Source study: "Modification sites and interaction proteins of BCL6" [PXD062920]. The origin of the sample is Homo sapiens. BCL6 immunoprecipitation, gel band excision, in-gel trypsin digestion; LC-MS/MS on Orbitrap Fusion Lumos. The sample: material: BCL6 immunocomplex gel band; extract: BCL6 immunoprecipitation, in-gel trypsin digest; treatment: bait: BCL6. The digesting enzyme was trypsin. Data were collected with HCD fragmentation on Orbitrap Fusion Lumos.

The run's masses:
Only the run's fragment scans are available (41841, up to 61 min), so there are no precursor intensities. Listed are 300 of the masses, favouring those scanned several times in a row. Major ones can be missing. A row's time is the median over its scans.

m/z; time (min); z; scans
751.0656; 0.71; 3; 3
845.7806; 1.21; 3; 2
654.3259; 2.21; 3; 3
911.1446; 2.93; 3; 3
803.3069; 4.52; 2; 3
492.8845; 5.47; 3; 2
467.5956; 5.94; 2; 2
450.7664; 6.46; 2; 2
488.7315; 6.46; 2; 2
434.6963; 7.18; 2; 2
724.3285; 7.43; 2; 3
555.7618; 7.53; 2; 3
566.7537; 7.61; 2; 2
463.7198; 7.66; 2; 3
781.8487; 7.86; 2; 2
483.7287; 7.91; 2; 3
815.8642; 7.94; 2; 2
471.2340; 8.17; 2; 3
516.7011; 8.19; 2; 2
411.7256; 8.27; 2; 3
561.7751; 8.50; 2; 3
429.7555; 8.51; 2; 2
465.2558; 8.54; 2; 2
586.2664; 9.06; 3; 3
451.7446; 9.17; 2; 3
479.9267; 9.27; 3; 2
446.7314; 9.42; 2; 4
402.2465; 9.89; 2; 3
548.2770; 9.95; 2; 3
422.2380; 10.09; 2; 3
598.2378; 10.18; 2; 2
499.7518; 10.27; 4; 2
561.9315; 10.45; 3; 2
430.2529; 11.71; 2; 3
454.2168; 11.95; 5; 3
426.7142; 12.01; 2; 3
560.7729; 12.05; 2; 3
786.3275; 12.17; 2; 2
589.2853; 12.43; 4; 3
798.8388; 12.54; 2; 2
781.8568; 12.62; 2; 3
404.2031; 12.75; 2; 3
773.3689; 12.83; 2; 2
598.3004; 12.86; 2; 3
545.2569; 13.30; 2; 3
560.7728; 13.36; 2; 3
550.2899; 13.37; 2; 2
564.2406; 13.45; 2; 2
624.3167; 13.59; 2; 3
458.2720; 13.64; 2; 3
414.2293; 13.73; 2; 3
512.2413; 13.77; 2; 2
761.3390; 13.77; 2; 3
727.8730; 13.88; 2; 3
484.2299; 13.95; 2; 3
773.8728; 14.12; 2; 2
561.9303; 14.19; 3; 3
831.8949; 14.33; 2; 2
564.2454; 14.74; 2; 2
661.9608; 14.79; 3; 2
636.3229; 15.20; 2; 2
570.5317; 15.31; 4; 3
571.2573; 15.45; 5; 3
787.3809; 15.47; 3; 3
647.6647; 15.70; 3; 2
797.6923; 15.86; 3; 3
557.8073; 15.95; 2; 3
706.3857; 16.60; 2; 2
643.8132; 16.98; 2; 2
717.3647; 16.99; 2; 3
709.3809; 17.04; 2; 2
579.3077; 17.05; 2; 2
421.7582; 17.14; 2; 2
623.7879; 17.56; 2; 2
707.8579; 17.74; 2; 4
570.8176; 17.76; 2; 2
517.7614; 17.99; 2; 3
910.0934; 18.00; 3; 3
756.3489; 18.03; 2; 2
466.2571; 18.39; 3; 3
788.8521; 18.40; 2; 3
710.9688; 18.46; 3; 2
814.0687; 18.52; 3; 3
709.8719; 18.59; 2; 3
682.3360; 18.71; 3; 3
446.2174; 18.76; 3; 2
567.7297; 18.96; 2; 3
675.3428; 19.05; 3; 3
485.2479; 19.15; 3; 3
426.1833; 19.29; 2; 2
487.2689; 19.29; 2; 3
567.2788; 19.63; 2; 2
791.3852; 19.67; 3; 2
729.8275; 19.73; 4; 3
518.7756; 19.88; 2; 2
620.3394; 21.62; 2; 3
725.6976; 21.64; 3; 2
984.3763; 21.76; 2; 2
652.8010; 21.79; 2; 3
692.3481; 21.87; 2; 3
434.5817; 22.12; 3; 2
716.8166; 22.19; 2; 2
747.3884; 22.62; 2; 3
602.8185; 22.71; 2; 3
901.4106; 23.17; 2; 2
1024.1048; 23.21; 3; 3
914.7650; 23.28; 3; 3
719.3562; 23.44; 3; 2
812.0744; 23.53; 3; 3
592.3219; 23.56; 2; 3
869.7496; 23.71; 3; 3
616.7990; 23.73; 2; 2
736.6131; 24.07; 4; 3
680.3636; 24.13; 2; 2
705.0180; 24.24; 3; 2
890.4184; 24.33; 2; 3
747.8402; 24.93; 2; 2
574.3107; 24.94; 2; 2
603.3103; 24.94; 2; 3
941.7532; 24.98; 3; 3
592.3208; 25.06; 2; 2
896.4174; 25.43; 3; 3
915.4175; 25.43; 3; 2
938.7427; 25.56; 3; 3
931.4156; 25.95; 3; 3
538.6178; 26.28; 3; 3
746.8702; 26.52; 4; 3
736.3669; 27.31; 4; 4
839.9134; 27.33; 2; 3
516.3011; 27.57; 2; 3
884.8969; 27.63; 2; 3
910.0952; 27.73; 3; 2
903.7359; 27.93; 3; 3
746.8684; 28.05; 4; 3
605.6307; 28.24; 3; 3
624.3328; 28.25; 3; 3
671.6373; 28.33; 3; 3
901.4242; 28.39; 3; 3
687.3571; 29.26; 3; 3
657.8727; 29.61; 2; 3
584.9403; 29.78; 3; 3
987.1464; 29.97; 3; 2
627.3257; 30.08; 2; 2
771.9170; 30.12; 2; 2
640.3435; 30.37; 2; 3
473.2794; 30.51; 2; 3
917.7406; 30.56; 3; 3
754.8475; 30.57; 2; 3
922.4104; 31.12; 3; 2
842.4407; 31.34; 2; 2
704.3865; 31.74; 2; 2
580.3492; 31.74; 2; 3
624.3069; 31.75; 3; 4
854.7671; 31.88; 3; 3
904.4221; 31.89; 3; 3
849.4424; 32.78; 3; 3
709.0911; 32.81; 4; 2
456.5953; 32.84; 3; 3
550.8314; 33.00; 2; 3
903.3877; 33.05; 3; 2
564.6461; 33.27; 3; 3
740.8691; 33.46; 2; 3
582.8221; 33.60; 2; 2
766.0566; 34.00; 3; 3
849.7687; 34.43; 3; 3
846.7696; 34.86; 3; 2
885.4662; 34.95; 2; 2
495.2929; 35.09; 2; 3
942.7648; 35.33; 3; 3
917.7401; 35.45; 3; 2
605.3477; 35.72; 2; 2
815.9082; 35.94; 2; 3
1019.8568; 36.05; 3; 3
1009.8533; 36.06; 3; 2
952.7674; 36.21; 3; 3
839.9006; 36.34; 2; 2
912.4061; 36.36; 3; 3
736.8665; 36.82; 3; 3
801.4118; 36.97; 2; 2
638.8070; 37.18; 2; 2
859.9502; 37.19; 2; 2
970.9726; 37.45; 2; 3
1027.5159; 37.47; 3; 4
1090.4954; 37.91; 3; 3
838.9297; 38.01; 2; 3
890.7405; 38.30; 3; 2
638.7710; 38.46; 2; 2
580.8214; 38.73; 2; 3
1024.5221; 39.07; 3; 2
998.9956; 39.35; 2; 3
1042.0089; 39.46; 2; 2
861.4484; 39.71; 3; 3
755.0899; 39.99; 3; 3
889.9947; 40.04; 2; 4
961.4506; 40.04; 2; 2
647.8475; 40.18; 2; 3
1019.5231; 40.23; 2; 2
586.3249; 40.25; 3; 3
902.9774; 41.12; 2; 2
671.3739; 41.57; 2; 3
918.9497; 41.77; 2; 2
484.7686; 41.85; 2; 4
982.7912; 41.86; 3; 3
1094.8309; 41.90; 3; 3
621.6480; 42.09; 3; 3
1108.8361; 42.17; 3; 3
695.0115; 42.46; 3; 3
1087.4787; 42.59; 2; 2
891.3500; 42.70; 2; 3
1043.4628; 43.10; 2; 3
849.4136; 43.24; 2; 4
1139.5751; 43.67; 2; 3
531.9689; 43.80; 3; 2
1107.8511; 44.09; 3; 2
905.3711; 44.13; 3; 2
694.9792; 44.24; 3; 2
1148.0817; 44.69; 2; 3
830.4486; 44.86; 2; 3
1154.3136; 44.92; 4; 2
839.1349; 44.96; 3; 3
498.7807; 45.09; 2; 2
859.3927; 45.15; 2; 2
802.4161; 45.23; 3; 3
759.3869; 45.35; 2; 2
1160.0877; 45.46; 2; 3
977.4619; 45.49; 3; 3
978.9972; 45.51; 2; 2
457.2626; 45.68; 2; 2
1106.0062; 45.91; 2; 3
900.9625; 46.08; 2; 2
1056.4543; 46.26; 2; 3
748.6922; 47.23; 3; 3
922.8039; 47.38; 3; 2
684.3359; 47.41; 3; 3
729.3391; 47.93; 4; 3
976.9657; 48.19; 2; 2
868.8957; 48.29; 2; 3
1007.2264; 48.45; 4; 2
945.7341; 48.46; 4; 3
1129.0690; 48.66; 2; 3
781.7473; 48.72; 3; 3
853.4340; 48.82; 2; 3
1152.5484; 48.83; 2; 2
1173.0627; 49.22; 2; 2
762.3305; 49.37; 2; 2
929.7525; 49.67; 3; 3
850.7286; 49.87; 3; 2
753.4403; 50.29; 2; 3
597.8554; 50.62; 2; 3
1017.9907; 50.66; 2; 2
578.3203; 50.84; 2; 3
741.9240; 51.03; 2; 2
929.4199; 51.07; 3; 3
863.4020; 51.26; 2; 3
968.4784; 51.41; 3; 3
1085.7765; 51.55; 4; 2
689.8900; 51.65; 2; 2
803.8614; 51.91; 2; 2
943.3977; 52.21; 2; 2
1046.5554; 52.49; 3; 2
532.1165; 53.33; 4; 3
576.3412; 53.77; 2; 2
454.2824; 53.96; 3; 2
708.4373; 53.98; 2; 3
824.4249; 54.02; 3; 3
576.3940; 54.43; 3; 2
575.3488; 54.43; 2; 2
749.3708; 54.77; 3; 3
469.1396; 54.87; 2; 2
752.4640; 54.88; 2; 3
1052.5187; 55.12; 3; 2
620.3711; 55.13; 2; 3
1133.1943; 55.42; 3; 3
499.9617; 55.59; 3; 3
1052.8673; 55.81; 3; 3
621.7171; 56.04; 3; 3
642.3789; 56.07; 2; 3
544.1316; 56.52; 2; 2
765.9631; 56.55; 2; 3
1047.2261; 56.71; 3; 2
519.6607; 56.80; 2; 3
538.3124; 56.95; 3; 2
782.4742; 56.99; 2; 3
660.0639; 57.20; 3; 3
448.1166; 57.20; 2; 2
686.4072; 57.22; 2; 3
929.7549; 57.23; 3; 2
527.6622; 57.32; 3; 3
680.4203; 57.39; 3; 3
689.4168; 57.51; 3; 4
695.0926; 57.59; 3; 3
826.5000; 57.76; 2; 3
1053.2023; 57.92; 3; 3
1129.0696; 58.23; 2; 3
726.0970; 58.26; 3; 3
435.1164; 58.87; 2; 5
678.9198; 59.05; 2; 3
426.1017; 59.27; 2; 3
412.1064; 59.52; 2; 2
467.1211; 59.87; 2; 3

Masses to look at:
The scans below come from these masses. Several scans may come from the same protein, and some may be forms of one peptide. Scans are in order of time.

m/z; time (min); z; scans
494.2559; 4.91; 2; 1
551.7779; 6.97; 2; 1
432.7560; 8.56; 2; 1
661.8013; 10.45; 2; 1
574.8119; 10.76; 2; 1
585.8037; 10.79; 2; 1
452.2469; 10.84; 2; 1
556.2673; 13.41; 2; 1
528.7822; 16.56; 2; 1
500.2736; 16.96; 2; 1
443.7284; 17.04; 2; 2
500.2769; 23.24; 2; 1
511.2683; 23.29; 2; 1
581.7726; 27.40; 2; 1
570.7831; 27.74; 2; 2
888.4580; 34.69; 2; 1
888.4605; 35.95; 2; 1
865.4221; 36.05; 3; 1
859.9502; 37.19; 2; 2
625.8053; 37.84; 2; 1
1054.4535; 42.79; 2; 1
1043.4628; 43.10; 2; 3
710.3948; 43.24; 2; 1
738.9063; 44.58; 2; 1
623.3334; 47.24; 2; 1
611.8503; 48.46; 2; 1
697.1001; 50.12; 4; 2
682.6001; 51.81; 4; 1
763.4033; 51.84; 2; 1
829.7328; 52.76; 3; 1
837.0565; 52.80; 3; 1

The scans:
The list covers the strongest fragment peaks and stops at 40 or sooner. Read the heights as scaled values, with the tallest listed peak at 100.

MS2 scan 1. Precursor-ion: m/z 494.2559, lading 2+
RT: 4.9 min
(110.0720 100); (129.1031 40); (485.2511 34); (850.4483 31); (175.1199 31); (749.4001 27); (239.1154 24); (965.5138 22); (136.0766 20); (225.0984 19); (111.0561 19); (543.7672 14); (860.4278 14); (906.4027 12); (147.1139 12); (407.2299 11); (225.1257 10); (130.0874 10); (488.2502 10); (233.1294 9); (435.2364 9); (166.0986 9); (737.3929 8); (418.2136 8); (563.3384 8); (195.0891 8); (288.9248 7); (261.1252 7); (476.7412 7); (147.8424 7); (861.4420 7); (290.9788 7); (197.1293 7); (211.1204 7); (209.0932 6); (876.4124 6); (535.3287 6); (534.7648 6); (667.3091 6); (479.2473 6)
Assignment: HTGERPYK (near certain, 99%)
Ion assignments: 110.0720 (imm. H) | 129.1031 (y_1-H2O) | 485.2511 (parent-H2O++) | 850.4483 (y_7) | 749.4001 (y_6) | 239.1154 (b_2) | 136.0766 (imm. Y) | 147.1139 (y_1) | 407.2299 (y_3) | 130.0874 (y_1-NH3) | 233.1294 (internal PY-CO) | 563.3384 (y_4) | 261.1252 (internal PY) | 211.1204 (a_2)

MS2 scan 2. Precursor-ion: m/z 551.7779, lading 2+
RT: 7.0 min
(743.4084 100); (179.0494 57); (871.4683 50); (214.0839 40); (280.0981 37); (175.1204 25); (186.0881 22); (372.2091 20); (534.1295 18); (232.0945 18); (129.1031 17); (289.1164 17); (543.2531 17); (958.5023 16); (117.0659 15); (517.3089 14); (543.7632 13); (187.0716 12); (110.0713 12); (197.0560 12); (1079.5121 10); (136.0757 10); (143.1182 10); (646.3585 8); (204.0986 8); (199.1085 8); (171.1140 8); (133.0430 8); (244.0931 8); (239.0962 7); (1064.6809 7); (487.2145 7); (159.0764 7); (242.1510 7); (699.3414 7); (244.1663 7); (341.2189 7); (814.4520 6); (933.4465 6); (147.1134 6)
Assignment: (cam)-SSGAPETLQR (very likely, 85%)
Ion assignments: 743.4084 (y_6) | 871.4683 (y_8) | 214.0839 (b_2-H2O) | 175.1204 (y_1) | 372.2091 (y_6++) | 232.0945 (b_2) | 289.1164 (b_3) | 958.5023 (y_9) | 117.0659 (a_1) | 517.3089 (y_4) | 646.3585 (y_5) | 204.0986 (a_2) | 242.1510 (internal LQ) | 814.4520 (y_7)

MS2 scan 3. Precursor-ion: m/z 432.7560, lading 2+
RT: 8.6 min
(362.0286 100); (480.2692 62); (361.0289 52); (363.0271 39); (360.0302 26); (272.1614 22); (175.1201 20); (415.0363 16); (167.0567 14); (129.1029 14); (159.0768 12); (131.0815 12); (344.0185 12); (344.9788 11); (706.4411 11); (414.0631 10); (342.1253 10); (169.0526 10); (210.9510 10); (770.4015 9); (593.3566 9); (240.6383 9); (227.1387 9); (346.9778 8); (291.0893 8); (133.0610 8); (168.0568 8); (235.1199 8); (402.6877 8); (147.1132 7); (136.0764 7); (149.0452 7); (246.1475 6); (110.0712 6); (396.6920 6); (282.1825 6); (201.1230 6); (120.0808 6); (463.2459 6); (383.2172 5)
Assignment: SALIPHAR (near certain, 99%)
Ion assignments: 480.2692 (y_4) | 272.1614 (b_3) | 175.1201 (y_1) | 159.0768 (b_2) | 131.0815 (a_2) | 706.4411 (y_6) | 593.3566 (y_5) | 240.6383 (y_4++) | 110.0712 (imm. H) | 463.2459 (y_4-NH3) | 383.2172 (y_3)

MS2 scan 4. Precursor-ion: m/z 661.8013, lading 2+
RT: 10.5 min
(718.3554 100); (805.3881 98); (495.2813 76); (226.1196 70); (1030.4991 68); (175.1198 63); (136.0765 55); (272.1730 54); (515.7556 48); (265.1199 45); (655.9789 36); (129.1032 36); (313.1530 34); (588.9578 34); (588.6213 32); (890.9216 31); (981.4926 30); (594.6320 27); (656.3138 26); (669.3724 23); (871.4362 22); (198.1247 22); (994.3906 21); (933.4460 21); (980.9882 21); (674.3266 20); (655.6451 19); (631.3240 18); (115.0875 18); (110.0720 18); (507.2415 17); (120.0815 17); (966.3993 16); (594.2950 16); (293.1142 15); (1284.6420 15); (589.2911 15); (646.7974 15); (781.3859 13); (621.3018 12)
Assignment: YEPQSPGYEPR (near certain, 99%)
Ion assignments: 718.3554 (y_6) | 805.3881 (y_7) | 226.1196 (internal PQ) | 1030.4991 (y_9) | 175.1198 (y_1) | 136.0765 (imm. Y) | 272.1730 (y_2) | 515.7556 (y_9++) | 265.1199 (a_2) | 313.1530 (internal PQS) | 198.1247 (internal PQ-CO) | 933.4460 (y_8) | 507.2415 (y_9-NH3++) | 293.1142 (b_2) | 621.3018 (y_5)

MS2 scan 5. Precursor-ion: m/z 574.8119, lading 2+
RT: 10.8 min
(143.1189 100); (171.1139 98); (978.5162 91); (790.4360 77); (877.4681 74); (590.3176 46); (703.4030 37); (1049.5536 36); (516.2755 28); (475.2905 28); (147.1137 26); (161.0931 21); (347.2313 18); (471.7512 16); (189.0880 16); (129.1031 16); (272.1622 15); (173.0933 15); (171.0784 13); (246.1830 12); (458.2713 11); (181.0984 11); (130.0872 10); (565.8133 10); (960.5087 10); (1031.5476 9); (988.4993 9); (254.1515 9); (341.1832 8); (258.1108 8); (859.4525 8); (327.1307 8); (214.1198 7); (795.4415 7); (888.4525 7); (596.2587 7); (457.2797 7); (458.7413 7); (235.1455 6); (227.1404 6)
Assignment: VATSSLDQTVK (near certain, 99%)
Ion assignments: 143.1189 (a_2) | 171.1139 (b_2) | 978.5162 (y_9) | 790.4360 (y_7) | 877.4681 (y_8) | 590.3176 (y_5) | 703.4030 (y_6) | 1049.5536 (y_10) | 516.2755 (y_10-H2O++) | 475.2905 (y_4) | 147.1137 (y_1) | 161.0931 (internal TS-CO) | 347.2313 (y_3) | 189.0880 (internal TS) | 129.1031 (y_1-H2O) | 272.1622 (b_3) | 173.0933 (internal AT) | 171.0784 (internal TS-H2O) | 246.1830 (y_2) | 130.0872 (y_1-NH3) | 565.8133 (parent-H2O++) | 960.5087 (y_9-H2O) | 1031.5476 (y_10-H2O) | 254.1515 (b_3-H2O) | 341.1832 (b_4-H2O) | 859.4525 (y_8-H2O) | 457.2797 (y_4-H2O)

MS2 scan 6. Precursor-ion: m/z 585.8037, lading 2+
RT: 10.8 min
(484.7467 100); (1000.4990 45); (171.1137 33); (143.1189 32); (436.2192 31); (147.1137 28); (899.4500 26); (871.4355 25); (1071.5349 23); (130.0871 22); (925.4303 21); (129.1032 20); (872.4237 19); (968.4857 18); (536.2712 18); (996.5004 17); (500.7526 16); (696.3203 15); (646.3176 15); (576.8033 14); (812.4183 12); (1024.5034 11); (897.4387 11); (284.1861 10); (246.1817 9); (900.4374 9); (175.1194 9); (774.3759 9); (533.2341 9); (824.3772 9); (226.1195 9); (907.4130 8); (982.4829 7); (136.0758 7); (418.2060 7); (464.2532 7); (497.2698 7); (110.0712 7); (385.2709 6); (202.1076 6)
Against scan 5, this peptide measures about 21.98 Da heavier. The peaks in common include that scan's b_2, y_1 and y_2. Shifted by that mass: scan 5's y_7 to 812.4183, y_8 to 899.4500, y_9 to 1000.4990, y_10 to 1071.5349.
Assignment: VATSSLDQTVK, carrying a sodium ion in place of a proton (+21.982 Da) at an undetermined site (very likely, 90%)
Ion assignments: 1000.4990 (y_9) | 171.1137 (b_2) | 143.1189 (a_2) | 147.1137 (y_1) | 899.4500 (y_8) | 1071.5349 (y_10) | 130.0871 (y_1-NH3) | 925.4303 (b_9) | 129.1032 (y_1-H2O) | 536.2712 (y_10++) | 996.5004 (a_10) | 500.7526 (y_9++) | 696.3203 (b_7) | 576.8033 (parent-H2O++) | 812.4183 (y_7) | 1024.5034 (b_10) | 897.4387 (a_9) | 246.1817 (y_2) | 824.3772 (b_8) | 907.4130 (b_9-H2O) | 982.4829 (y_9-H2O)

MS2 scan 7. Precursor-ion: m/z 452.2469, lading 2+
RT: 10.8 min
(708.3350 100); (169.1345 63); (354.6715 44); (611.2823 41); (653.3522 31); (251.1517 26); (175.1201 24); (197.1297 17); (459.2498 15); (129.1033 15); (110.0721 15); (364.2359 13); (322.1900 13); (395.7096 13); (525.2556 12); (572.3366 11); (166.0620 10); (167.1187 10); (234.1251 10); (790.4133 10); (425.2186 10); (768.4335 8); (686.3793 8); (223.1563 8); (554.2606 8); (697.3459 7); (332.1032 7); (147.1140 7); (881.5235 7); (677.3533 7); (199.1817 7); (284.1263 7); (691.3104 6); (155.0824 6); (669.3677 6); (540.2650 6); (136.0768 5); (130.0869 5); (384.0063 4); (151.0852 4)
Assignment: LHLIEEK, carrying a sodium ion in place of a proton (+21.982 Da) at an undetermined site (very likely, 85%)
Ion assignments: 653.3522 (y_5) | 251.1517 (b_2) | 129.1033 (y_1-H2O) | 110.0721 (imm. H) | 364.2359 (b_3) | 395.7096 (y_6++) | 790.4133 (y_6) | 223.1563 (a_2) | 147.1140 (y_1) | 540.2650 (y_4) | 130.0869 (y_1-NH3)

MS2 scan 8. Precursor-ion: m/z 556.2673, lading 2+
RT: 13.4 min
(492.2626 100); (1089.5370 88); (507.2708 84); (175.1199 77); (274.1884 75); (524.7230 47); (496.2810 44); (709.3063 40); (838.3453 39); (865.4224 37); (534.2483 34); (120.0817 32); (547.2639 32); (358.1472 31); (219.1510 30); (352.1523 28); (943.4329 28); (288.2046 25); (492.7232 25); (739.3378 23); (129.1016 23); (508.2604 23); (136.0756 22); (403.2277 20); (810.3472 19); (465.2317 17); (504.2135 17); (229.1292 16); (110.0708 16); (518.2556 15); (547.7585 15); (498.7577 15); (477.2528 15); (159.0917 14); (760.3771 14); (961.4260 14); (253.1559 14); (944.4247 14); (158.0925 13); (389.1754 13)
Assignment: VTELEDEVR, carrying a sodium ion in place of a proton (+21.982 Da) at an undetermined site (very likely, 90%)
Ion assignments: 175.1199 (y_1) | 274.1884 (y_2) | 709.3063 (b_6) | 838.3453 (b_7) | 547.2639 (parent-H2O++) | 352.1523 (b_3) | 403.2277 (y_3) | 810.3472 (a_7) | 465.2317 (b_4) | 518.2556 (y_4) | 547.7585 (parent-NH3++) | 760.3771 (y_6) | 158.0925 (y_1-NH3)

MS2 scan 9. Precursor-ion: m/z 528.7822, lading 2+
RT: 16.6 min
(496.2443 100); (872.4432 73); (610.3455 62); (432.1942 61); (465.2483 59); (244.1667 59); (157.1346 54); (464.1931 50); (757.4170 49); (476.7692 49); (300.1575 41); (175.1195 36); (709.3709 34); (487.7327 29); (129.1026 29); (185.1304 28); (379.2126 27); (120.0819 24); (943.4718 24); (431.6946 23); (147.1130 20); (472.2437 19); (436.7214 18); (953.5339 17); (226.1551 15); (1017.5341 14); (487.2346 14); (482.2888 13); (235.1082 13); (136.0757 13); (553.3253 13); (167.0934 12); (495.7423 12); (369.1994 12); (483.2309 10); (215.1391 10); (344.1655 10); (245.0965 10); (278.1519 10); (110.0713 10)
Assignment: LADFGALH(cam)R (very likely, 90%)
Ion assignments: 872.4432 (y_7) | 610.3455 (y_5) | 157.1346 (a_2) | 757.4170 (y_6) | 300.1575 (b_3) | 175.1195 (y_1) | 185.1304 (b_2) | 379.2126 (y_6++) | 120.0819 (imm. F) | 943.4718 (y_8) | 472.2437 (y_8++) | 436.7214 (y_7++) | 482.2888 (y_3) | 553.3253 (y_4) | 369.1994 (y_2) | 110.0713 (imm. H)

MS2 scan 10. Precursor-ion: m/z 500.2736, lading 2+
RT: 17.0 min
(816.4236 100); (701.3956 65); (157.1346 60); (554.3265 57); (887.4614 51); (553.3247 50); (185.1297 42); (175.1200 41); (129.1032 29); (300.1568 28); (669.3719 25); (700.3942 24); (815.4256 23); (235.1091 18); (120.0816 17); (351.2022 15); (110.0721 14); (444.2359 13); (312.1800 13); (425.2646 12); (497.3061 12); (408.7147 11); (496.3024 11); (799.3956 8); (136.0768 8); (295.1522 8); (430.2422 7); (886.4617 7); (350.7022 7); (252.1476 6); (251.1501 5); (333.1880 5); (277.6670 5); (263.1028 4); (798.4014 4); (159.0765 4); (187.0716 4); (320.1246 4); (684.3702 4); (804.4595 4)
Compared with scan 9, the neutral mass is about 57.02 Da lighter. Recurring here: that scan's b_2, b_3 and y_1. Moved by the same mass: scan 9's y_2 to 312.1800, y_3 to 425.2646, y_4 to 496.3024, y_5 to 553.3247, y_6 to 700.3942.
Assignment: LADFGALHR (near certain, 99%)
Ion assignments: 157.1346 (a_2) | 553.3247 (y_5) | 185.1297 (b_2) | 175.1200 (y_1) | 300.1568 (b_3) | 700.3942 (y_6) | 815.4256 (y_7) | 235.1091 (internal DF-CO) | 120.0816 (imm. F) | 110.0721 (imm. H) | 312.1800 (y_2) | 425.2646 (y_3) | 496.3024 (y_4) | 295.1522 (y_2-NH3) | 886.4617 (y_8) | 350.7022 (y_6++) | 251.1501 (internal LH) | 263.1028 (internal DF) | 798.4014 (y_7-NH3) | 159.0765 (internal AD-CO) | 187.0716 (internal AD) | 320.1246 (internal DFG)

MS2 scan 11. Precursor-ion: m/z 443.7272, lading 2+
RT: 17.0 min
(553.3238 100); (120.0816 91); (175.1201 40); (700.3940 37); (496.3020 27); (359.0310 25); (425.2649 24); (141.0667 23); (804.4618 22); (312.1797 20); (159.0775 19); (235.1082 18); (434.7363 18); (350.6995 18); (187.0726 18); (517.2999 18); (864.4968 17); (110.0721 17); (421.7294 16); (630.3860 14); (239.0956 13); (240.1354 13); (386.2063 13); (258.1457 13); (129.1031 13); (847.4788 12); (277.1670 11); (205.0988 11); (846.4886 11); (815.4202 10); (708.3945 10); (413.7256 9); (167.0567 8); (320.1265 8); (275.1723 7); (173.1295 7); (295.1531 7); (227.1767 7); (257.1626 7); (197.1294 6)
Compared with scan 10, the neutral mass is about 113.09 Da lighter. The peaks in common include that scan's y_1, y_2, y_3, y_4, y_5, y_6, y_6++ and y_7.
Assignment: ADFGALHR (very likely, 90%)
Ion assignments: 553.3238 (y_5) | 120.0816 (imm. F) | 175.1201 (y_1) | 700.3940 (y_6) | 496.3020 (y_4) | 425.2649 (y_3) | 312.1797 (y_2) | 159.0775 (a_2) | 350.6995 (y_6++) | 187.0726 (b_2) | 110.0721 (imm. H) | 277.1670 (y_5++) | 205.0988 (internal FG) | 815.4202 (y_7) | 320.1265 (internal DFG) | 295.1531 (y_2-NH3)

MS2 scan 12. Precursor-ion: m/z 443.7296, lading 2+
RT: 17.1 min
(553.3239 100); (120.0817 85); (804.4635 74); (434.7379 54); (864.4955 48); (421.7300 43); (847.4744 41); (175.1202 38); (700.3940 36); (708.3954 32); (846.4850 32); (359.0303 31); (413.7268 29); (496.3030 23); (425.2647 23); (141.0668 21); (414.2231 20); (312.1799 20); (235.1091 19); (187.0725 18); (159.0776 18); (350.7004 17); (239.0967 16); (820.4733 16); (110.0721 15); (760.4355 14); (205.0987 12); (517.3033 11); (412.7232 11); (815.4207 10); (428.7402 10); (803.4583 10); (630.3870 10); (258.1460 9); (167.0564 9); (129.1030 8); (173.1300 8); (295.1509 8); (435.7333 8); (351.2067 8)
Same precursor as scan 11 and at about the same time. The peaks in common include scan 11's y_1, y_2, y_3, y_4, y_5, y_6, y_6++ and y_7.
Assignment: ADFGALHR (near certain, 99%)
Ion assignments: 553.3239 (y_5) | 120.0817 (imm. F) | 175.1202 (y_1) | 700.3940 (y_6) | 496.3030 (y_4) | 425.2647 (y_3) | 312.1799 (y_2) | 187.0725 (b_2) | 159.0776 (a_2) | 350.7004 (y_6++) | 110.0721 (imm. H) | 205.0987 (internal FG) | 815.4207 (y_7) | 295.1509 (y_2-NH3)

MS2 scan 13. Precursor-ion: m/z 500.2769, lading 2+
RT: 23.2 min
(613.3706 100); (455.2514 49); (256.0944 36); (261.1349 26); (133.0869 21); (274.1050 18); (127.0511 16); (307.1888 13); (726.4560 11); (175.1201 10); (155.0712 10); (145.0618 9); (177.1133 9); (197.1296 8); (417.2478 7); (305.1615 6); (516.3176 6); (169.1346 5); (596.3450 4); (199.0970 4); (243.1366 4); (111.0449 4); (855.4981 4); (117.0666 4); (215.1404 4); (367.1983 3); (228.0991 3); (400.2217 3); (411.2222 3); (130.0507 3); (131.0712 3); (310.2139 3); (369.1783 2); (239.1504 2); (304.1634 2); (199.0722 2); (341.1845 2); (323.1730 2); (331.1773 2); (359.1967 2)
Assignment: GSELPVLER (near certain, 99%)
Ion assignments: 613.3706 (y_5) | 256.0944 (b_3-H2O) | 274.1050 (b_3) | 127.0511 (b_2-H2O) | 307.1888 (y_5++) | 726.4560 (y_6) | 175.1201 (y_1) | 145.0618 (b_2) | 197.1296 (internal PV) | 417.2478 (y_3) | 516.3176 (y_4) | 169.1346 (internal PV-CO) | 596.3450 (y_5-NH3) | 243.1366 (internal EL) | 855.4981 (y_7) | 117.0666 (a_2) | 215.1404 (internal EL-CO) | 400.2217 (y_3-NH3) | 310.2139 (internal LPV) | 369.1783 (b_4-H2O) | 304.1634 (y_2)

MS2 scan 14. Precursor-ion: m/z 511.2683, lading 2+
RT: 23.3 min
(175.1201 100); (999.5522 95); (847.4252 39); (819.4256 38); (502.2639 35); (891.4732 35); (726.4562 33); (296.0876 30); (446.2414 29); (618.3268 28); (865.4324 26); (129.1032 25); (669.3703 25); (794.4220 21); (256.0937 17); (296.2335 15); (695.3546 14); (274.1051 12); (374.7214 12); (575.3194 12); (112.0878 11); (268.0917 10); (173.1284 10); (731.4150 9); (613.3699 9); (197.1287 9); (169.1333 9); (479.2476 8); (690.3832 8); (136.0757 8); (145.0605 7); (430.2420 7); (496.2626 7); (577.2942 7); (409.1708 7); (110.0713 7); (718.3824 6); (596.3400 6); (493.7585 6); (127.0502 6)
Compared with scan 13, this peptide measures about 21.98 Da heavier. Recurring here: scan 13's b_2, y_1, y_5 and y_6. Moved by the same mass: that scan's b_3 to 296.0876.
Assignment: GSELPVLER and a sodium ion in place of a proton (+21.982 Da), position not fixed by the fragments (very likely, 90%)
Ion assignments: 175.1201 (y_1) | 847.4252 (b_8) | 819.4256 (a_8) | 502.2639 (parent-H2O++) | 726.4562 (y_6) | 296.0876 (b_3) | 112.0878 (imm. R-NH3) | 268.0917 (a_3) | 613.3699 (y_5) | 690.3832 (a_7) | 145.0605 (b_2) | 430.2420 (y_7-H2O++) | 409.1708 (b_4) | 718.3824 (b_7) | 596.3400 (y_5-NH3) | 127.0502 (b_2-H2O)

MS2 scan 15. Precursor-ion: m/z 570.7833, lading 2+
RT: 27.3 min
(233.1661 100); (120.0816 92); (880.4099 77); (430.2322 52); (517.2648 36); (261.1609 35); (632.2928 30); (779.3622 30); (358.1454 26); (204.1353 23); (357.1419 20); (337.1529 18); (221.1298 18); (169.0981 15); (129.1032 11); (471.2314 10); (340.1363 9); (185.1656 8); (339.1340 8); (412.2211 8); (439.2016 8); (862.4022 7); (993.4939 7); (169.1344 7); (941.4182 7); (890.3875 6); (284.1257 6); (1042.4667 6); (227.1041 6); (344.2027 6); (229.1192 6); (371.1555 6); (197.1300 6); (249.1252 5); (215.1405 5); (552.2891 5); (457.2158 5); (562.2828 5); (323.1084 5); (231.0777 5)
Assignment: FLTFDSPEGK (near certain, 99%)
Ion assignments: 233.1661 (a_2) | 120.0816 (imm. F) | 880.4099 (y_8) | 430.2322 (y_4) | 517.2648 (y_5) | 261.1609 (b_2) | 632.2928 (y_6) | 779.3622 (y_7) | 204.1353 (y_2) | 221.1298 (internal TF-CO) | 129.1032 (y_1-H2O) | 412.2211 (y_4-H2O) | 862.4022 (y_8-H2O) | 993.4939 (y_9) | 284.1257 (internal PEG) | 227.1041 (internal PE) | 344.2027 (b_3-H2O) | 371.1555 (internal SPEG) | 197.1300 (internal LT-H2O) | 249.1252 (internal TF) | 215.1405 (internal LT)

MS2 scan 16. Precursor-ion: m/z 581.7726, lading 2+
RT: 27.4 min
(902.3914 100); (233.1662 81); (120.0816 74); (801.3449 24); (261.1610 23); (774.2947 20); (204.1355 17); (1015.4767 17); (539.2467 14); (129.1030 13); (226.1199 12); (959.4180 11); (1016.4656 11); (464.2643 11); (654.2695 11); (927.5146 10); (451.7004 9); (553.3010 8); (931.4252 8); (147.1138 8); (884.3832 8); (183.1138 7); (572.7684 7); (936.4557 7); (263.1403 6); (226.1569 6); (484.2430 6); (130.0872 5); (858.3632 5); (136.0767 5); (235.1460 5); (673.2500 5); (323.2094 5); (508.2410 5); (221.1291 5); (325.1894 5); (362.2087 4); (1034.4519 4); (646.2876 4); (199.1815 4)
Compared with scan 15, this peptide measures about 21.98 Da heavier. The peaks in common include that scan's b_2 and y_2. Shifted by that mass: scan 15's y_6 to 654.2695, y_7 to 801.3449, y_8 to 902.3914, y_9 to 1015.4767.
Assignment: FLTFDSPEGK, carrying a sodium ion in place of a proton (+21.982 Da) at an undetermined site (very likely, 90%)
Ion assignments: 902.3914 (y_8) | 233.1662 (a_2) | 120.0816 (imm. F) | 801.3449 (y_7) | 261.1610 (b_2) | 204.1355 (y_2) | 1015.4767 (y_9) | 129.1030 (y_1-H2O) | 959.4180 (b_8) | 654.2695 (y_6) | 451.7004 (y_8++) | 931.4252 (a_8) | 147.1138 (y_1) | 884.3832 (y_8-H2O) | 572.7684 (parent-H2O++) | 130.0872 (y_1-NH3) | 508.2410 (y_9++) | 362.2087 (b_3) | 646.2876 (b_5)

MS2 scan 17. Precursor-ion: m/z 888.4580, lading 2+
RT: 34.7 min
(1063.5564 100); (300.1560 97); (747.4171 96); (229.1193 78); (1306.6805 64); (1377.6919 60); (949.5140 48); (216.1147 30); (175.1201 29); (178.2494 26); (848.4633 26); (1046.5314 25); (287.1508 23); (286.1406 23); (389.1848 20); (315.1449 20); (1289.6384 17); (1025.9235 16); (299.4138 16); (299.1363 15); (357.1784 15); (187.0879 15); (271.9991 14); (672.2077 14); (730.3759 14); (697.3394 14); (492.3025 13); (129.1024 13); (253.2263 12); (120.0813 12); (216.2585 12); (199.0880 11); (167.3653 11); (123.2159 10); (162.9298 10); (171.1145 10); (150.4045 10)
Assignment: no peptide assigned

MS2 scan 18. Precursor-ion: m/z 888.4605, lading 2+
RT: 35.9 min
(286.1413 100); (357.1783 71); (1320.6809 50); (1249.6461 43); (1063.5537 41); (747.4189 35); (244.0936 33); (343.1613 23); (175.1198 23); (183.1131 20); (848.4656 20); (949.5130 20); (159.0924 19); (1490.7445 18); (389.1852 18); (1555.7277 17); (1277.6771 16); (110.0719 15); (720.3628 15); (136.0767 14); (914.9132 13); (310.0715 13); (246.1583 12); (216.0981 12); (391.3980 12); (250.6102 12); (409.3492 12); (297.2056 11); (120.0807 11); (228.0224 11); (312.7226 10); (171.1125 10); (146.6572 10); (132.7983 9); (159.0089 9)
Assignment: (cam)-IDAVAWNTTPYQLAR (likely, 75%); ID(cam)AVAWNTTPYQLAR (long shot, 10%)
Same sequence; the site is what is uncertain.
Ion assignments, taking the likeliest candidate: 286.1413 (b_2) | 357.1783 (b_3) | 1320.6809 (y_11) | 1249.6461 (y_10) | 1063.5537 (y_9) | 747.4189 (y_6) | 175.1198 (y_1) | 848.4656 (y_7) | 949.5130 (y_8) | 159.0924 (imm. W) | 389.1852 (internal PYQ) | 136.0767 (imm. Y) | 246.1583 (y_2) | 216.0981 (internal NT) | 171.1125 (b_1)

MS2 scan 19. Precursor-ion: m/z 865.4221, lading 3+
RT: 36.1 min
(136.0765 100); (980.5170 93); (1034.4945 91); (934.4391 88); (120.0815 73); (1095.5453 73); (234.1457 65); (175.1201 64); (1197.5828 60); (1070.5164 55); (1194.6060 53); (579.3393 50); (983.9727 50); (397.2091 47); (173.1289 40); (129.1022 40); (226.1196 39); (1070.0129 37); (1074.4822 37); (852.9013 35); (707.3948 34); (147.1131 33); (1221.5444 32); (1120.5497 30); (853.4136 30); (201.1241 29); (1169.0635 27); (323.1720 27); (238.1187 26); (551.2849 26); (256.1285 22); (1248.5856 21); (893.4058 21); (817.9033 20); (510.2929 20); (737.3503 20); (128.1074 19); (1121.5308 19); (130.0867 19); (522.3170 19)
Assignment: no reliable match

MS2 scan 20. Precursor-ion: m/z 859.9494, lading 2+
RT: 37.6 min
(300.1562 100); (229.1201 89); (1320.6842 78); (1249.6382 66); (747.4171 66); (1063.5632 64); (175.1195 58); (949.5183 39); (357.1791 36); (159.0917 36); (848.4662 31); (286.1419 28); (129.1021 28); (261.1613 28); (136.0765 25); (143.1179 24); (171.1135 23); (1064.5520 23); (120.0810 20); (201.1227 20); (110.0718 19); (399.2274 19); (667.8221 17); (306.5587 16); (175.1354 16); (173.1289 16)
Assignment: IDAVAWNTTPYQLAR (near certain, 99%)
Ion assignments: 300.1562 (b_3) | 229.1201 (b_2) | 1320.6842 (y_11) | 1249.6382 (y_10) | 747.4171 (y_6) | 1063.5632 (y_9) | 175.1195 (y_1) | 949.5183 (y_8) | 357.1791 (internal DAVA) | 159.0917 (imm. W) | 848.4662 (y_7) | 286.1419 (internal DAV) | 136.0765 (imm. Y) | 143.1179 (internal AV-CO) | 171.1135 (internal AV) | 201.1227 (a_2) | 399.2274 (b_4)

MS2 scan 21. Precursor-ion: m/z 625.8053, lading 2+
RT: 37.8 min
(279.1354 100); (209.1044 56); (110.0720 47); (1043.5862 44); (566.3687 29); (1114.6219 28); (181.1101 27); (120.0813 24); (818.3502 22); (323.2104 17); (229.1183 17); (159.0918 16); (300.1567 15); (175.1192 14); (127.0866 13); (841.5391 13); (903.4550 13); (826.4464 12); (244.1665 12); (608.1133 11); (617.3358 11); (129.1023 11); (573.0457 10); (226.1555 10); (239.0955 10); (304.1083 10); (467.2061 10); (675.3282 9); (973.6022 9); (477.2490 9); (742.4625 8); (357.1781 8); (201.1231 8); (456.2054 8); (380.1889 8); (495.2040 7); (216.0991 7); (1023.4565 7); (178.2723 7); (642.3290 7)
Relative to scan 20, the neutral mass is about 468.29 Da lighter. Recurring here: that scan's b_2 and b_3. Shifted by that mass: that scan's y_6 to 279.1354 (y_2 here).
Assignment: IDAVAWNTTPY (toss-up, 55%)
Ion assignments: 279.1354 (y_2) | 229.1183 (b_2) | 159.0918 (imm. W) | 300.1567 (b_3) | 357.1781 (internal DAVA) | 201.1231 (a_2) | 380.1889 (y_3)

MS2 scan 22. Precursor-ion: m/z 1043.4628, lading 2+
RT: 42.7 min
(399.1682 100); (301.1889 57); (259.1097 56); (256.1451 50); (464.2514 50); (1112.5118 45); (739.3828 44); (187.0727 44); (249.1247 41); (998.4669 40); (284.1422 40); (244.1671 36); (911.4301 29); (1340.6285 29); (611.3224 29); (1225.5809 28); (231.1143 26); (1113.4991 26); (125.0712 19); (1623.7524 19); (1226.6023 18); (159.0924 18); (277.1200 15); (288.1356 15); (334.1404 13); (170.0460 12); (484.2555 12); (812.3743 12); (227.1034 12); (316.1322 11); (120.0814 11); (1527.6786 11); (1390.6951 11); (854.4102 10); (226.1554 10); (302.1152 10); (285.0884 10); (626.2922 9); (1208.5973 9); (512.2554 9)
Assignment: EFGEPWDLNSGDGAFYGPK (near certain, 99%)
Ion assignments: 399.1682 (internal PWD) | 301.1889 (y_3) | 259.1097 (b_2-H2O) | 256.1451 (internal PW-CO) | 464.2514 (y_4) | 1112.5118 (y_11) | 739.3828 (y_7) | 187.0727 (internal GE) | 249.1247 (a_2) | 998.4669 (y_10) | 284.1422 (internal PW) | 244.1671 (y_2) | 911.4301 (y_9) | 1340.6285 (y_13) | 611.3224 (y_5) | 1225.5809 (y_12) | 1623.7524 (y_15) | 159.0924 (imm. W) | 277.1200 (b_2) | 334.1404 (b_3) | 812.3743 (y_15++) | 227.1034 (internal EP) | 316.1322 (b_3-H2O) | 120.0814 (imm. F) | 854.4102 (y_8) | 226.1554 (y_2-H2O) | 302.1152 (internal WD) | 512.2554 (internal PWDL)

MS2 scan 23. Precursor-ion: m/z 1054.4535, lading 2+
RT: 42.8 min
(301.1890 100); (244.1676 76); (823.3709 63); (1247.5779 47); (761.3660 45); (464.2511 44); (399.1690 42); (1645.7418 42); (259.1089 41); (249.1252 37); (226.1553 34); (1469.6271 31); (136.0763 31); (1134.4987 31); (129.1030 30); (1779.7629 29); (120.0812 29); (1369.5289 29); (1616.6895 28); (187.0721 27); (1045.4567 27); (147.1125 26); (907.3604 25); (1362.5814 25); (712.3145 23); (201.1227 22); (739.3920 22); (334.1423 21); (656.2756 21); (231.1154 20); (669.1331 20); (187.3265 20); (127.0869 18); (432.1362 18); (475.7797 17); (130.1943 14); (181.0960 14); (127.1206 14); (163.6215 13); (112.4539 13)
Compared with scan 22, the neutral mass is about 21.98 Da heavier. The peaks in common include scan 22's b_3, y_2, y_3, y_4 and y_7. Shifted by that mass, divided by the ion's charge: that scan's y_11 to 1134.4987, y_12 to 1247.5779, y_13 to 1362.5814, y_15 to 1645.7418, y_15++ to 823.3709.
Assignment: EFGEPWDLNSGDGAFYGPK, carrying a sodium ion in place of a proton (+21.982 Da) at an undetermined site (very likely, 90%)
Ion assignments: 301.1890 (y_3) | 244.1676 (y_2) | 823.3709 (y_15++) | 1247.5779 (y_12) | 464.2511 (y_4) | 399.1690 (internal PWD) | 1645.7418 (y_15) | 259.1089 (b_2-H2O) | 249.1252 (a_2) | 226.1553 (y_2-H2O) | 136.0763 (imm. Y) | 1134.4987 (y_11) | 129.1030 (y_1-H2O) | 120.0812 (imm. F) | 1369.5289 (b_12) | 187.0721 (internal GE) | 1045.4567 (parent-H2O++) | 147.1125 (y_1) | 1362.5814 (y_13) | 739.3920 (y_7) | 334.1423 (b_3)

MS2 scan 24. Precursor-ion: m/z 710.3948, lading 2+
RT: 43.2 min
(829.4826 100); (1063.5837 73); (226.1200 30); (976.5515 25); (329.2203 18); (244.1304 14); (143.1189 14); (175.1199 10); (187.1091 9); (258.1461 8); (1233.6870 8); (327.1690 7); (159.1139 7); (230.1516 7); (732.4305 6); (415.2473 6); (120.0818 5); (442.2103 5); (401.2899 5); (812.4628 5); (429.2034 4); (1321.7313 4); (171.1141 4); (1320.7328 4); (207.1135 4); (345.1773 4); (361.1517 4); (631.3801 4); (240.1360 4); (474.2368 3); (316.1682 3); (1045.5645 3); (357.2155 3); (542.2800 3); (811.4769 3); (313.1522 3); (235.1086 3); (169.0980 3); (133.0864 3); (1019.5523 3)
Assignment: VSGISFPTTELLR (near certain, 99%)
Ion assignments: 829.4826 (y_7) | 1063.5837 (y_9) | 226.1200 (b_3-H2O) | 976.5515 (y_8) | 329.2203 (a_4) | 244.1304 (b_3) | 143.1189 (internal GI-CO) | 175.1199 (y_1) | 187.1091 (b_2) | 258.1461 (internal SGI) | 1233.6870 (y_11) | 159.1139 (a_2) | 732.4305 (y_6) | 415.2473 (y_7++) | 120.0818 (imm. F) | 401.2899 (y_3) | 812.4628 (y_7-NH3) | 429.2034 (internal PTTE) | 1321.7313 (y_12 13C) | 171.1141 (internal GI) | 1320.7328 (y_12) | 207.1135 (internal SF-CO) | 345.1773 (internal SGIS) | 631.3801 (y_5) | 240.1360 (internal SGI-H2O) | 1045.5645 (y_9-H2O) | 357.2155 (b_4) | 811.4769 (y_7-H2O) | 235.1086 (internal SF) | 169.0980 (b_2-H2O)

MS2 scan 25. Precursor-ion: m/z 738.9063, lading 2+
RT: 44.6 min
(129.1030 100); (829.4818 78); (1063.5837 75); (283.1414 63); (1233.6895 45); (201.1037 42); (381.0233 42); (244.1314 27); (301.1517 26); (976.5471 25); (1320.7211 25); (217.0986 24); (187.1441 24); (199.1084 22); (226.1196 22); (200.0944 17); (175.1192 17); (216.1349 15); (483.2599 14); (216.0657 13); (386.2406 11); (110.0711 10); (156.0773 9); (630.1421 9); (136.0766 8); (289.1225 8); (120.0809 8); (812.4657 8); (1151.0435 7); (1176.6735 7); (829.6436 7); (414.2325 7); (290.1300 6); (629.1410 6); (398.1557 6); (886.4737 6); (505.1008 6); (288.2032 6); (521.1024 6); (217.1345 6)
Compared with scan 24, the neutral mass is about 57.02 Da heavier. Shared peaks include that scan's y_1, y_7, y_8, y_9, y_11 and y_12. Shifted by that mass: scan 24's b_2 to 244.1314, b_3 to 301.1517, b_4 to 414.2325.
Assignment: (cam)-VSGISFPTTELLR (likely, 80%)
Ion assignments: 129.1030 (a_1) | 829.4818 (y_7) | 1063.5837 (y_9) | 283.1414 (b_3-H2O) | 1233.6895 (y_11) | 244.1314 (b_2) | 301.1517 (b_3) | 976.5471 (y_8) | 1320.7211 (y_12) | 199.1084 (internal PT) | 226.1196 (b_2-H2O) | 175.1192 (y_1) | 216.1349 (a_2) | 483.2599 (b_5-H2O) | 386.2406 (a_4) | 120.0809 (imm. F) | 812.4657 (y_7-NH3) | 1176.6735 (y_10) | 414.2325 (b_4) | 288.2032 (y_2)

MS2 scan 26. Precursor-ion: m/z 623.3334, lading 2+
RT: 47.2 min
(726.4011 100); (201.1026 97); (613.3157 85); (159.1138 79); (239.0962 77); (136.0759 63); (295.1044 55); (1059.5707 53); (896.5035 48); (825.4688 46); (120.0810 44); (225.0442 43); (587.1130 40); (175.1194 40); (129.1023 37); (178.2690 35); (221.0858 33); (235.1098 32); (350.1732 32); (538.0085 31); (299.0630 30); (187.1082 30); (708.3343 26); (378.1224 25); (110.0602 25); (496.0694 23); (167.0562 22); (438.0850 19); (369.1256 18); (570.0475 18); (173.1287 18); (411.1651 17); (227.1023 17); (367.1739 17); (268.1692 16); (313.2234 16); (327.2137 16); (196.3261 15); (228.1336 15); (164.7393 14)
Assignment: SVYAVLGFSFR (near certain, 99%)
Ion assignments: 726.4011 (y_6) | 613.3157 (y_5) | 159.1138 (a_2) | 136.0759 (imm. Y) | 1059.5707 (y_9) | 896.5035 (y_8) | 825.4688 (y_7) | 120.0810 (imm. F) | 175.1194 (y_1) | 235.1098 (internal YA) | 350.1732 (b_3) | 187.1082 (b_2)

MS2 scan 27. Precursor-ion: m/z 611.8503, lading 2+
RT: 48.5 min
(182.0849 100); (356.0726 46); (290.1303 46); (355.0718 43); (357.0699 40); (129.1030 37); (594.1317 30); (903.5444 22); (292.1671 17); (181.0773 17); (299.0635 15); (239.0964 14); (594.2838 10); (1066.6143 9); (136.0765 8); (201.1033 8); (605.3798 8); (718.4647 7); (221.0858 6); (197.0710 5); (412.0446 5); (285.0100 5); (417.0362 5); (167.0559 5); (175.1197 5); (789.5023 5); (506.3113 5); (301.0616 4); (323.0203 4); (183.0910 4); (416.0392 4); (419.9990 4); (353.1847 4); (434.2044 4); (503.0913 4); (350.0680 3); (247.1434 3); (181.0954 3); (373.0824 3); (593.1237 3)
Assignment: (cam)-VYNALVAFIR (likely, 70%)
Ion assignments: 129.1030 (a_1) | 903.5444 (y_8) | 292.1671 (a_2) | 1066.6143 (y_9) | 136.0765 (imm. Y) | 605.3798 (y_5) | 718.4647 (y_6) | 175.1197 (y_1) | 789.5023 (y_7) | 506.3113 (y_4) | 434.2044 (b_3)

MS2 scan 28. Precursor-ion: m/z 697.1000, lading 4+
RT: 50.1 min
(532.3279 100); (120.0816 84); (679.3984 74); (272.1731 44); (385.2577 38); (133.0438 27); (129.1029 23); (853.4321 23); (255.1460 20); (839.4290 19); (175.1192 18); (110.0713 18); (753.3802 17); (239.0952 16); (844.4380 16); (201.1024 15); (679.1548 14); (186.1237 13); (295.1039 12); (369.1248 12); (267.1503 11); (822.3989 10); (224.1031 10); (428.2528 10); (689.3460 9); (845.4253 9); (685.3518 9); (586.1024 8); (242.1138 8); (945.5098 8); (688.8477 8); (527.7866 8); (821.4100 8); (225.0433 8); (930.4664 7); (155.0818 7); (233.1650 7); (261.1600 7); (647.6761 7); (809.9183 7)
Assignment: IGKEQELFFFHELSPGSC(cam)FFLPR (near certain, 99%)
Ion assignments: 532.3279 (y_4) | 120.0816 (imm. F) | 679.3984 (y_5) | 272.1731 (y_2) | 385.2577 (y_3) | 133.0438 (imm. C(cam)) | 853.4321 (b_14++) | 255.1460 (y_2-NH3) | 839.4290 (y_6) | 175.1192 (y_1) | 110.0713 (imm. H) | 753.3802 (b_12++) | 844.4380 (b_14-H2O++) | 186.1237 (internal GK) | 822.3989 (y_6-NH3) | 224.1031 (internal SPG-H2O) | 428.2528 (b_4) | 689.3460 (b_11++ 13C) | 685.3518 (b_6) | 242.1138 (internal SPG) | 945.5098 (b_8) | 688.8477 (b_11++) | 930.4664 (b_16++) | 155.0818 (internal PG) | 233.1650 (internal LF-CO) | 261.1600 (internal LF) | 809.9183 (b_13++)

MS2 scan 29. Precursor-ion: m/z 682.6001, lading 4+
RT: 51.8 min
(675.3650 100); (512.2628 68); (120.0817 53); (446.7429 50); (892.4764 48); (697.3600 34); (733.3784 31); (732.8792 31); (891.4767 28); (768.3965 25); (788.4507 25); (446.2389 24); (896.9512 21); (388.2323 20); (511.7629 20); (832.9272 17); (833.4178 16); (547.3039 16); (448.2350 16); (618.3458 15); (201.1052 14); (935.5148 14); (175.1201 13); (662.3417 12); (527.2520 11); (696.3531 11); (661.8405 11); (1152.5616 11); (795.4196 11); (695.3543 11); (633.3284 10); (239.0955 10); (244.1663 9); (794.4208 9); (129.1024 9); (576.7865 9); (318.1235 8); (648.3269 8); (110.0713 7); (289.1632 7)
Assignment: AVFWHSSTHVLGAAAEQFLGAVLC(cam)R (near certain, 99%)
Ion assignments: 675.3650 (y_6) | 120.0817 (imm. F) | 697.3600 (b_13++) | 733.3784 (b_14++ 13C) | 732.8792 (b_14++) | 768.3965 (b_15++) | 788.4507 (y_7) | 896.9512 (b_17++) | 832.9272 (b_16++) | 547.3039 (y_4) | 448.2350 (y_3) | 618.3458 (y_5) | 935.5148 (y_8) | 175.1201 (y_1) | 662.3417 (b_12++ 13C) | 527.2520 (b_9++) | 661.8405 (b_12++) | 1152.5616 (b_10) | 633.3284 (b_11++) | 576.7865 (b_10++) | 318.1235 (y_2-NH3) | 110.0713 (imm. H)

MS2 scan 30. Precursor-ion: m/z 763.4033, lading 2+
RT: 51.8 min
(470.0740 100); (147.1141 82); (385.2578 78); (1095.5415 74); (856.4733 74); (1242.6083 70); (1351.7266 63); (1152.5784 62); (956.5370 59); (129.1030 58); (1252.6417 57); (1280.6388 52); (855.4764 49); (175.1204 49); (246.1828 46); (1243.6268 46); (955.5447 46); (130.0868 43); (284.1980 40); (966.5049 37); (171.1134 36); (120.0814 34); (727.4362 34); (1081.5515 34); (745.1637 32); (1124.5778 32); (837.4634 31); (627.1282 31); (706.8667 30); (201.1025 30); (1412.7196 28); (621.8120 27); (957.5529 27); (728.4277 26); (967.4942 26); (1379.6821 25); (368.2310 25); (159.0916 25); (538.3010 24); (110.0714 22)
Assignment: unknown

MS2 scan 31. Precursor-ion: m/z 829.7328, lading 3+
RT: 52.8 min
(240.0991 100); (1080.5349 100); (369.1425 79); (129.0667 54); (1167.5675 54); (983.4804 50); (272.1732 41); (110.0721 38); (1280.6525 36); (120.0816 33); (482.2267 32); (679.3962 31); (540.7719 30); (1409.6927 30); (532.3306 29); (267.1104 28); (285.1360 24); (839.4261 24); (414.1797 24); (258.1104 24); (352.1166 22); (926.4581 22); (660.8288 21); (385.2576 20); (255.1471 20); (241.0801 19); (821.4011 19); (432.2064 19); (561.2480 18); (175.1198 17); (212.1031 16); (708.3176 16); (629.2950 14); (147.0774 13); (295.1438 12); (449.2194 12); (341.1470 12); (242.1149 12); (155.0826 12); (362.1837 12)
Compared with scan 28, this peptide measures about 298.19 Da lighter. Recurring here: scan 28's y_1, y_2, y_3, y_4, y_5 and y_6.
Assignment: EQELFFFHELSPGSC(cam)FFLPR (near certain, 99%)
Ion assignments: 240.0991 (b_2-H2O) | 1080.5349 (y_9) | 369.1425 (b_3-H2O) | 1167.5675 (y_10) | 983.4804 (y_8) | 272.1732 (y_2) | 110.0721 (imm. H) | 1280.6525 (y_11) | 120.0816 (imm. F) | 482.2267 (b_4-H2O) | 679.3962 (y_5) | 540.7719 (y_9++) | 1409.6927 (y_12) | 532.3306 (y_4) | 267.1104 (internal HE) | 285.1360 (internal FH) | 839.4261 (y_6) | 414.1797 (internal FHE) | 258.1104 (b_2) | 926.4581 (y_7) | 385.2576 (y_3) | 255.1471 (y_2-NH3) | 241.0801 (b_2-NH3) | 432.2064 (internal FFH) | 561.2480 (internal FFHE) | 175.1198 (y_1) | 629.2950 (b_5-H2O) | 295.1438 (internal FF) | 242.1149 (internal SPG) | 155.0826 (internal PG)

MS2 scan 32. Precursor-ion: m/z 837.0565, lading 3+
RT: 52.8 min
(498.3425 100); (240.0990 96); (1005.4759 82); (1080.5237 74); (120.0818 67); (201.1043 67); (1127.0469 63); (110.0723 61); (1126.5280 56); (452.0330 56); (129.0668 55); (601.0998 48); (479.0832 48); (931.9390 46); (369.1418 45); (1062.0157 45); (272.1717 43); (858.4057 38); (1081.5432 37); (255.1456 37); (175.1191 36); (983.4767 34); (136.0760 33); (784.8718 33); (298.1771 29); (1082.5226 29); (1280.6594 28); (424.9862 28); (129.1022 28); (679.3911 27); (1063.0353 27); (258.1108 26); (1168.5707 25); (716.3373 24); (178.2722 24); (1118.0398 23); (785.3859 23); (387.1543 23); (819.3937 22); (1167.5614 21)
Compared with scan 31, this peptide measures about 21.97 Da heavier. The peaks in common include that scan's b_2, y_1, y_2, y_5, y_8, y_9, y_10 and y_11.
Assignment: EQELFFFHELSPGSC(cam)FFLPR with a sodium ion in place of a proton (+21.982 Da) (unlocalised) (very likely, 90%)
Ion assignments: 240.0990 (b_2-H2O) | 1005.4759 (y_16++) | 1080.5237 (y_9) | 120.0818 (imm. F) | 110.0723 (imm. H) | 1126.5280 (y_18++) | 931.9390 (y_15++) | 369.1418 (b_3-H2O) | 1062.0157 (y_17++) | 272.1717 (y_2) | 858.4057 (y_14++) | 255.1456 (y_2-NH3) | 175.1191 (y_1) | 983.4767 (y_8) | 784.8718 (y_13++) | 298.1771 (internal LSP) | 1280.6594 (y_11) | 679.3911 (y_5) | 258.1108 (b_2) | 1168.5707 (y_10 13C) | 716.3373 (y_12++) | 1118.0398 (y_18-NH3++) | 387.1543 (b_3) | 1167.5614 (y_10)

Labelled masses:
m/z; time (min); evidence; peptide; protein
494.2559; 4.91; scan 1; HTGERPYK; ZNF768 (or a close relative)
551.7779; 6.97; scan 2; (cam)-SSGAPETLQR; TARS2
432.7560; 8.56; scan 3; SALIPHAR; ZNF768
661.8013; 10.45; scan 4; YEPQSPGYEPR; ZNF768
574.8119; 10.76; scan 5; VATSSLDQTVK; WDR18
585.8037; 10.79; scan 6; VATSSLDQTVK with a sodium ion in place of a proton (+21.982 Da); the site is not settled; WDR18
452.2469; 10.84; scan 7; LHLIEEK + a sodium ion in place of a proton (+21.982 Da) (site open); TARS2 (or a close relative)
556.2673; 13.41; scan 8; VTELEDEVR, carrying a sodium ion in place of a proton (+21.982 Da) at an undetermined site; WDR18
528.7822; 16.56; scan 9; LADFGALH(cam)R; TARS2
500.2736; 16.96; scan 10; LADFGALHR; TARS2
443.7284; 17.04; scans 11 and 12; ADFGALHR; TARS2
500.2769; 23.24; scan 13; GSELPVLER; TARS2
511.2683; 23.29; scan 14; GSELPVLER plus a sodium ion in place of a proton (+21.982 Da), site not determined; TARS2
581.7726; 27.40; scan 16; FLTFDSPEGK and a sodium ion in place of a proton (+21.982 Da), position not fixed by the fragments; TARS2
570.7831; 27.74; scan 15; FLTFDSPEGK; TARS2
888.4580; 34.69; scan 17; not assigned; -
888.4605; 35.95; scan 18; (cam)-IDAVAWNTTPYQLAR (site uncertain); TARS2
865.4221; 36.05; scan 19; not assigned; -
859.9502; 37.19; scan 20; IDAVAWNTTPYQLAR; TARS2
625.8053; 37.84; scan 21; IDAVAWNTTPY (uncertain); TARS2, if the peptide is right
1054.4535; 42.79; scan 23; EFGEPWDLNSGDGAFYGPK plus a sodium ion in place of a proton (+21.982 Da), site not determined; TARS2
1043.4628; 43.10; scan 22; EFGEPWDLNSGDGAFYGPK; TARS2
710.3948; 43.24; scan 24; VSGISFPTTELLR; TARS2
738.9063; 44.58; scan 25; (cam)-VSGISFPTTELLR (uncertain); TARS2, if the peptide is right
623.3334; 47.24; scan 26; SVYAVLGFSFR; TARS2
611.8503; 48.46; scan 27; (cam)-VYNALVAFIR (uncertain); TARS2, if the peptide is right
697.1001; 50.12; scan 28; IGKEQELFFFHELSPGSC(cam)FFLPR; TARS2
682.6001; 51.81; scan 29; AVFWHSSTHVLGAAAEQFLGAVLC(cam)R; TARS2
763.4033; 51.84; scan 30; not assigned; -
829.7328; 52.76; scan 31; EQELFFFHELSPGSC(cam)FFLPR; TARS2
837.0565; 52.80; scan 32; EQELFFFHELSPGSC(cam)FFLPR with a sodium ion in place of a proton (+21.982 Da) (unlocalised); TARS2

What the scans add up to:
- Scans 1, 3 and 4: 3 peptides of Zinc finger protein 768 (ZNF768, Q9H5H4). These scans cover residues 121-131, 311-318 and 414-421 of its 540 residues. 1 of the peptides could also come from a close relative.
- Scans 2, 7, 9, 10, 11, 12, 13, 14, 15, 16, 18, 20, 22, 23, 24, 26, 28, 29, 31 and 32: 13 peptides of Threonine--tRNA ligase, mitochondrial (TARS2, Q9BW92). These scans cover residues 71-85, 119-153, 175-183, 216-222, 266-288, 305-327, 430-438, 481-491 and 521-539 of its 718 residues. 1 of the peptides could also come from a close relative. Scans 21, 25 and 27 may belong here too.
- Scans 5, 6 and 8: 2 peptides of WD repeat-containing protein 18 (WDR18, Q9BV38). These scans cover residues 189-199 and 402-410 of its 432 residues.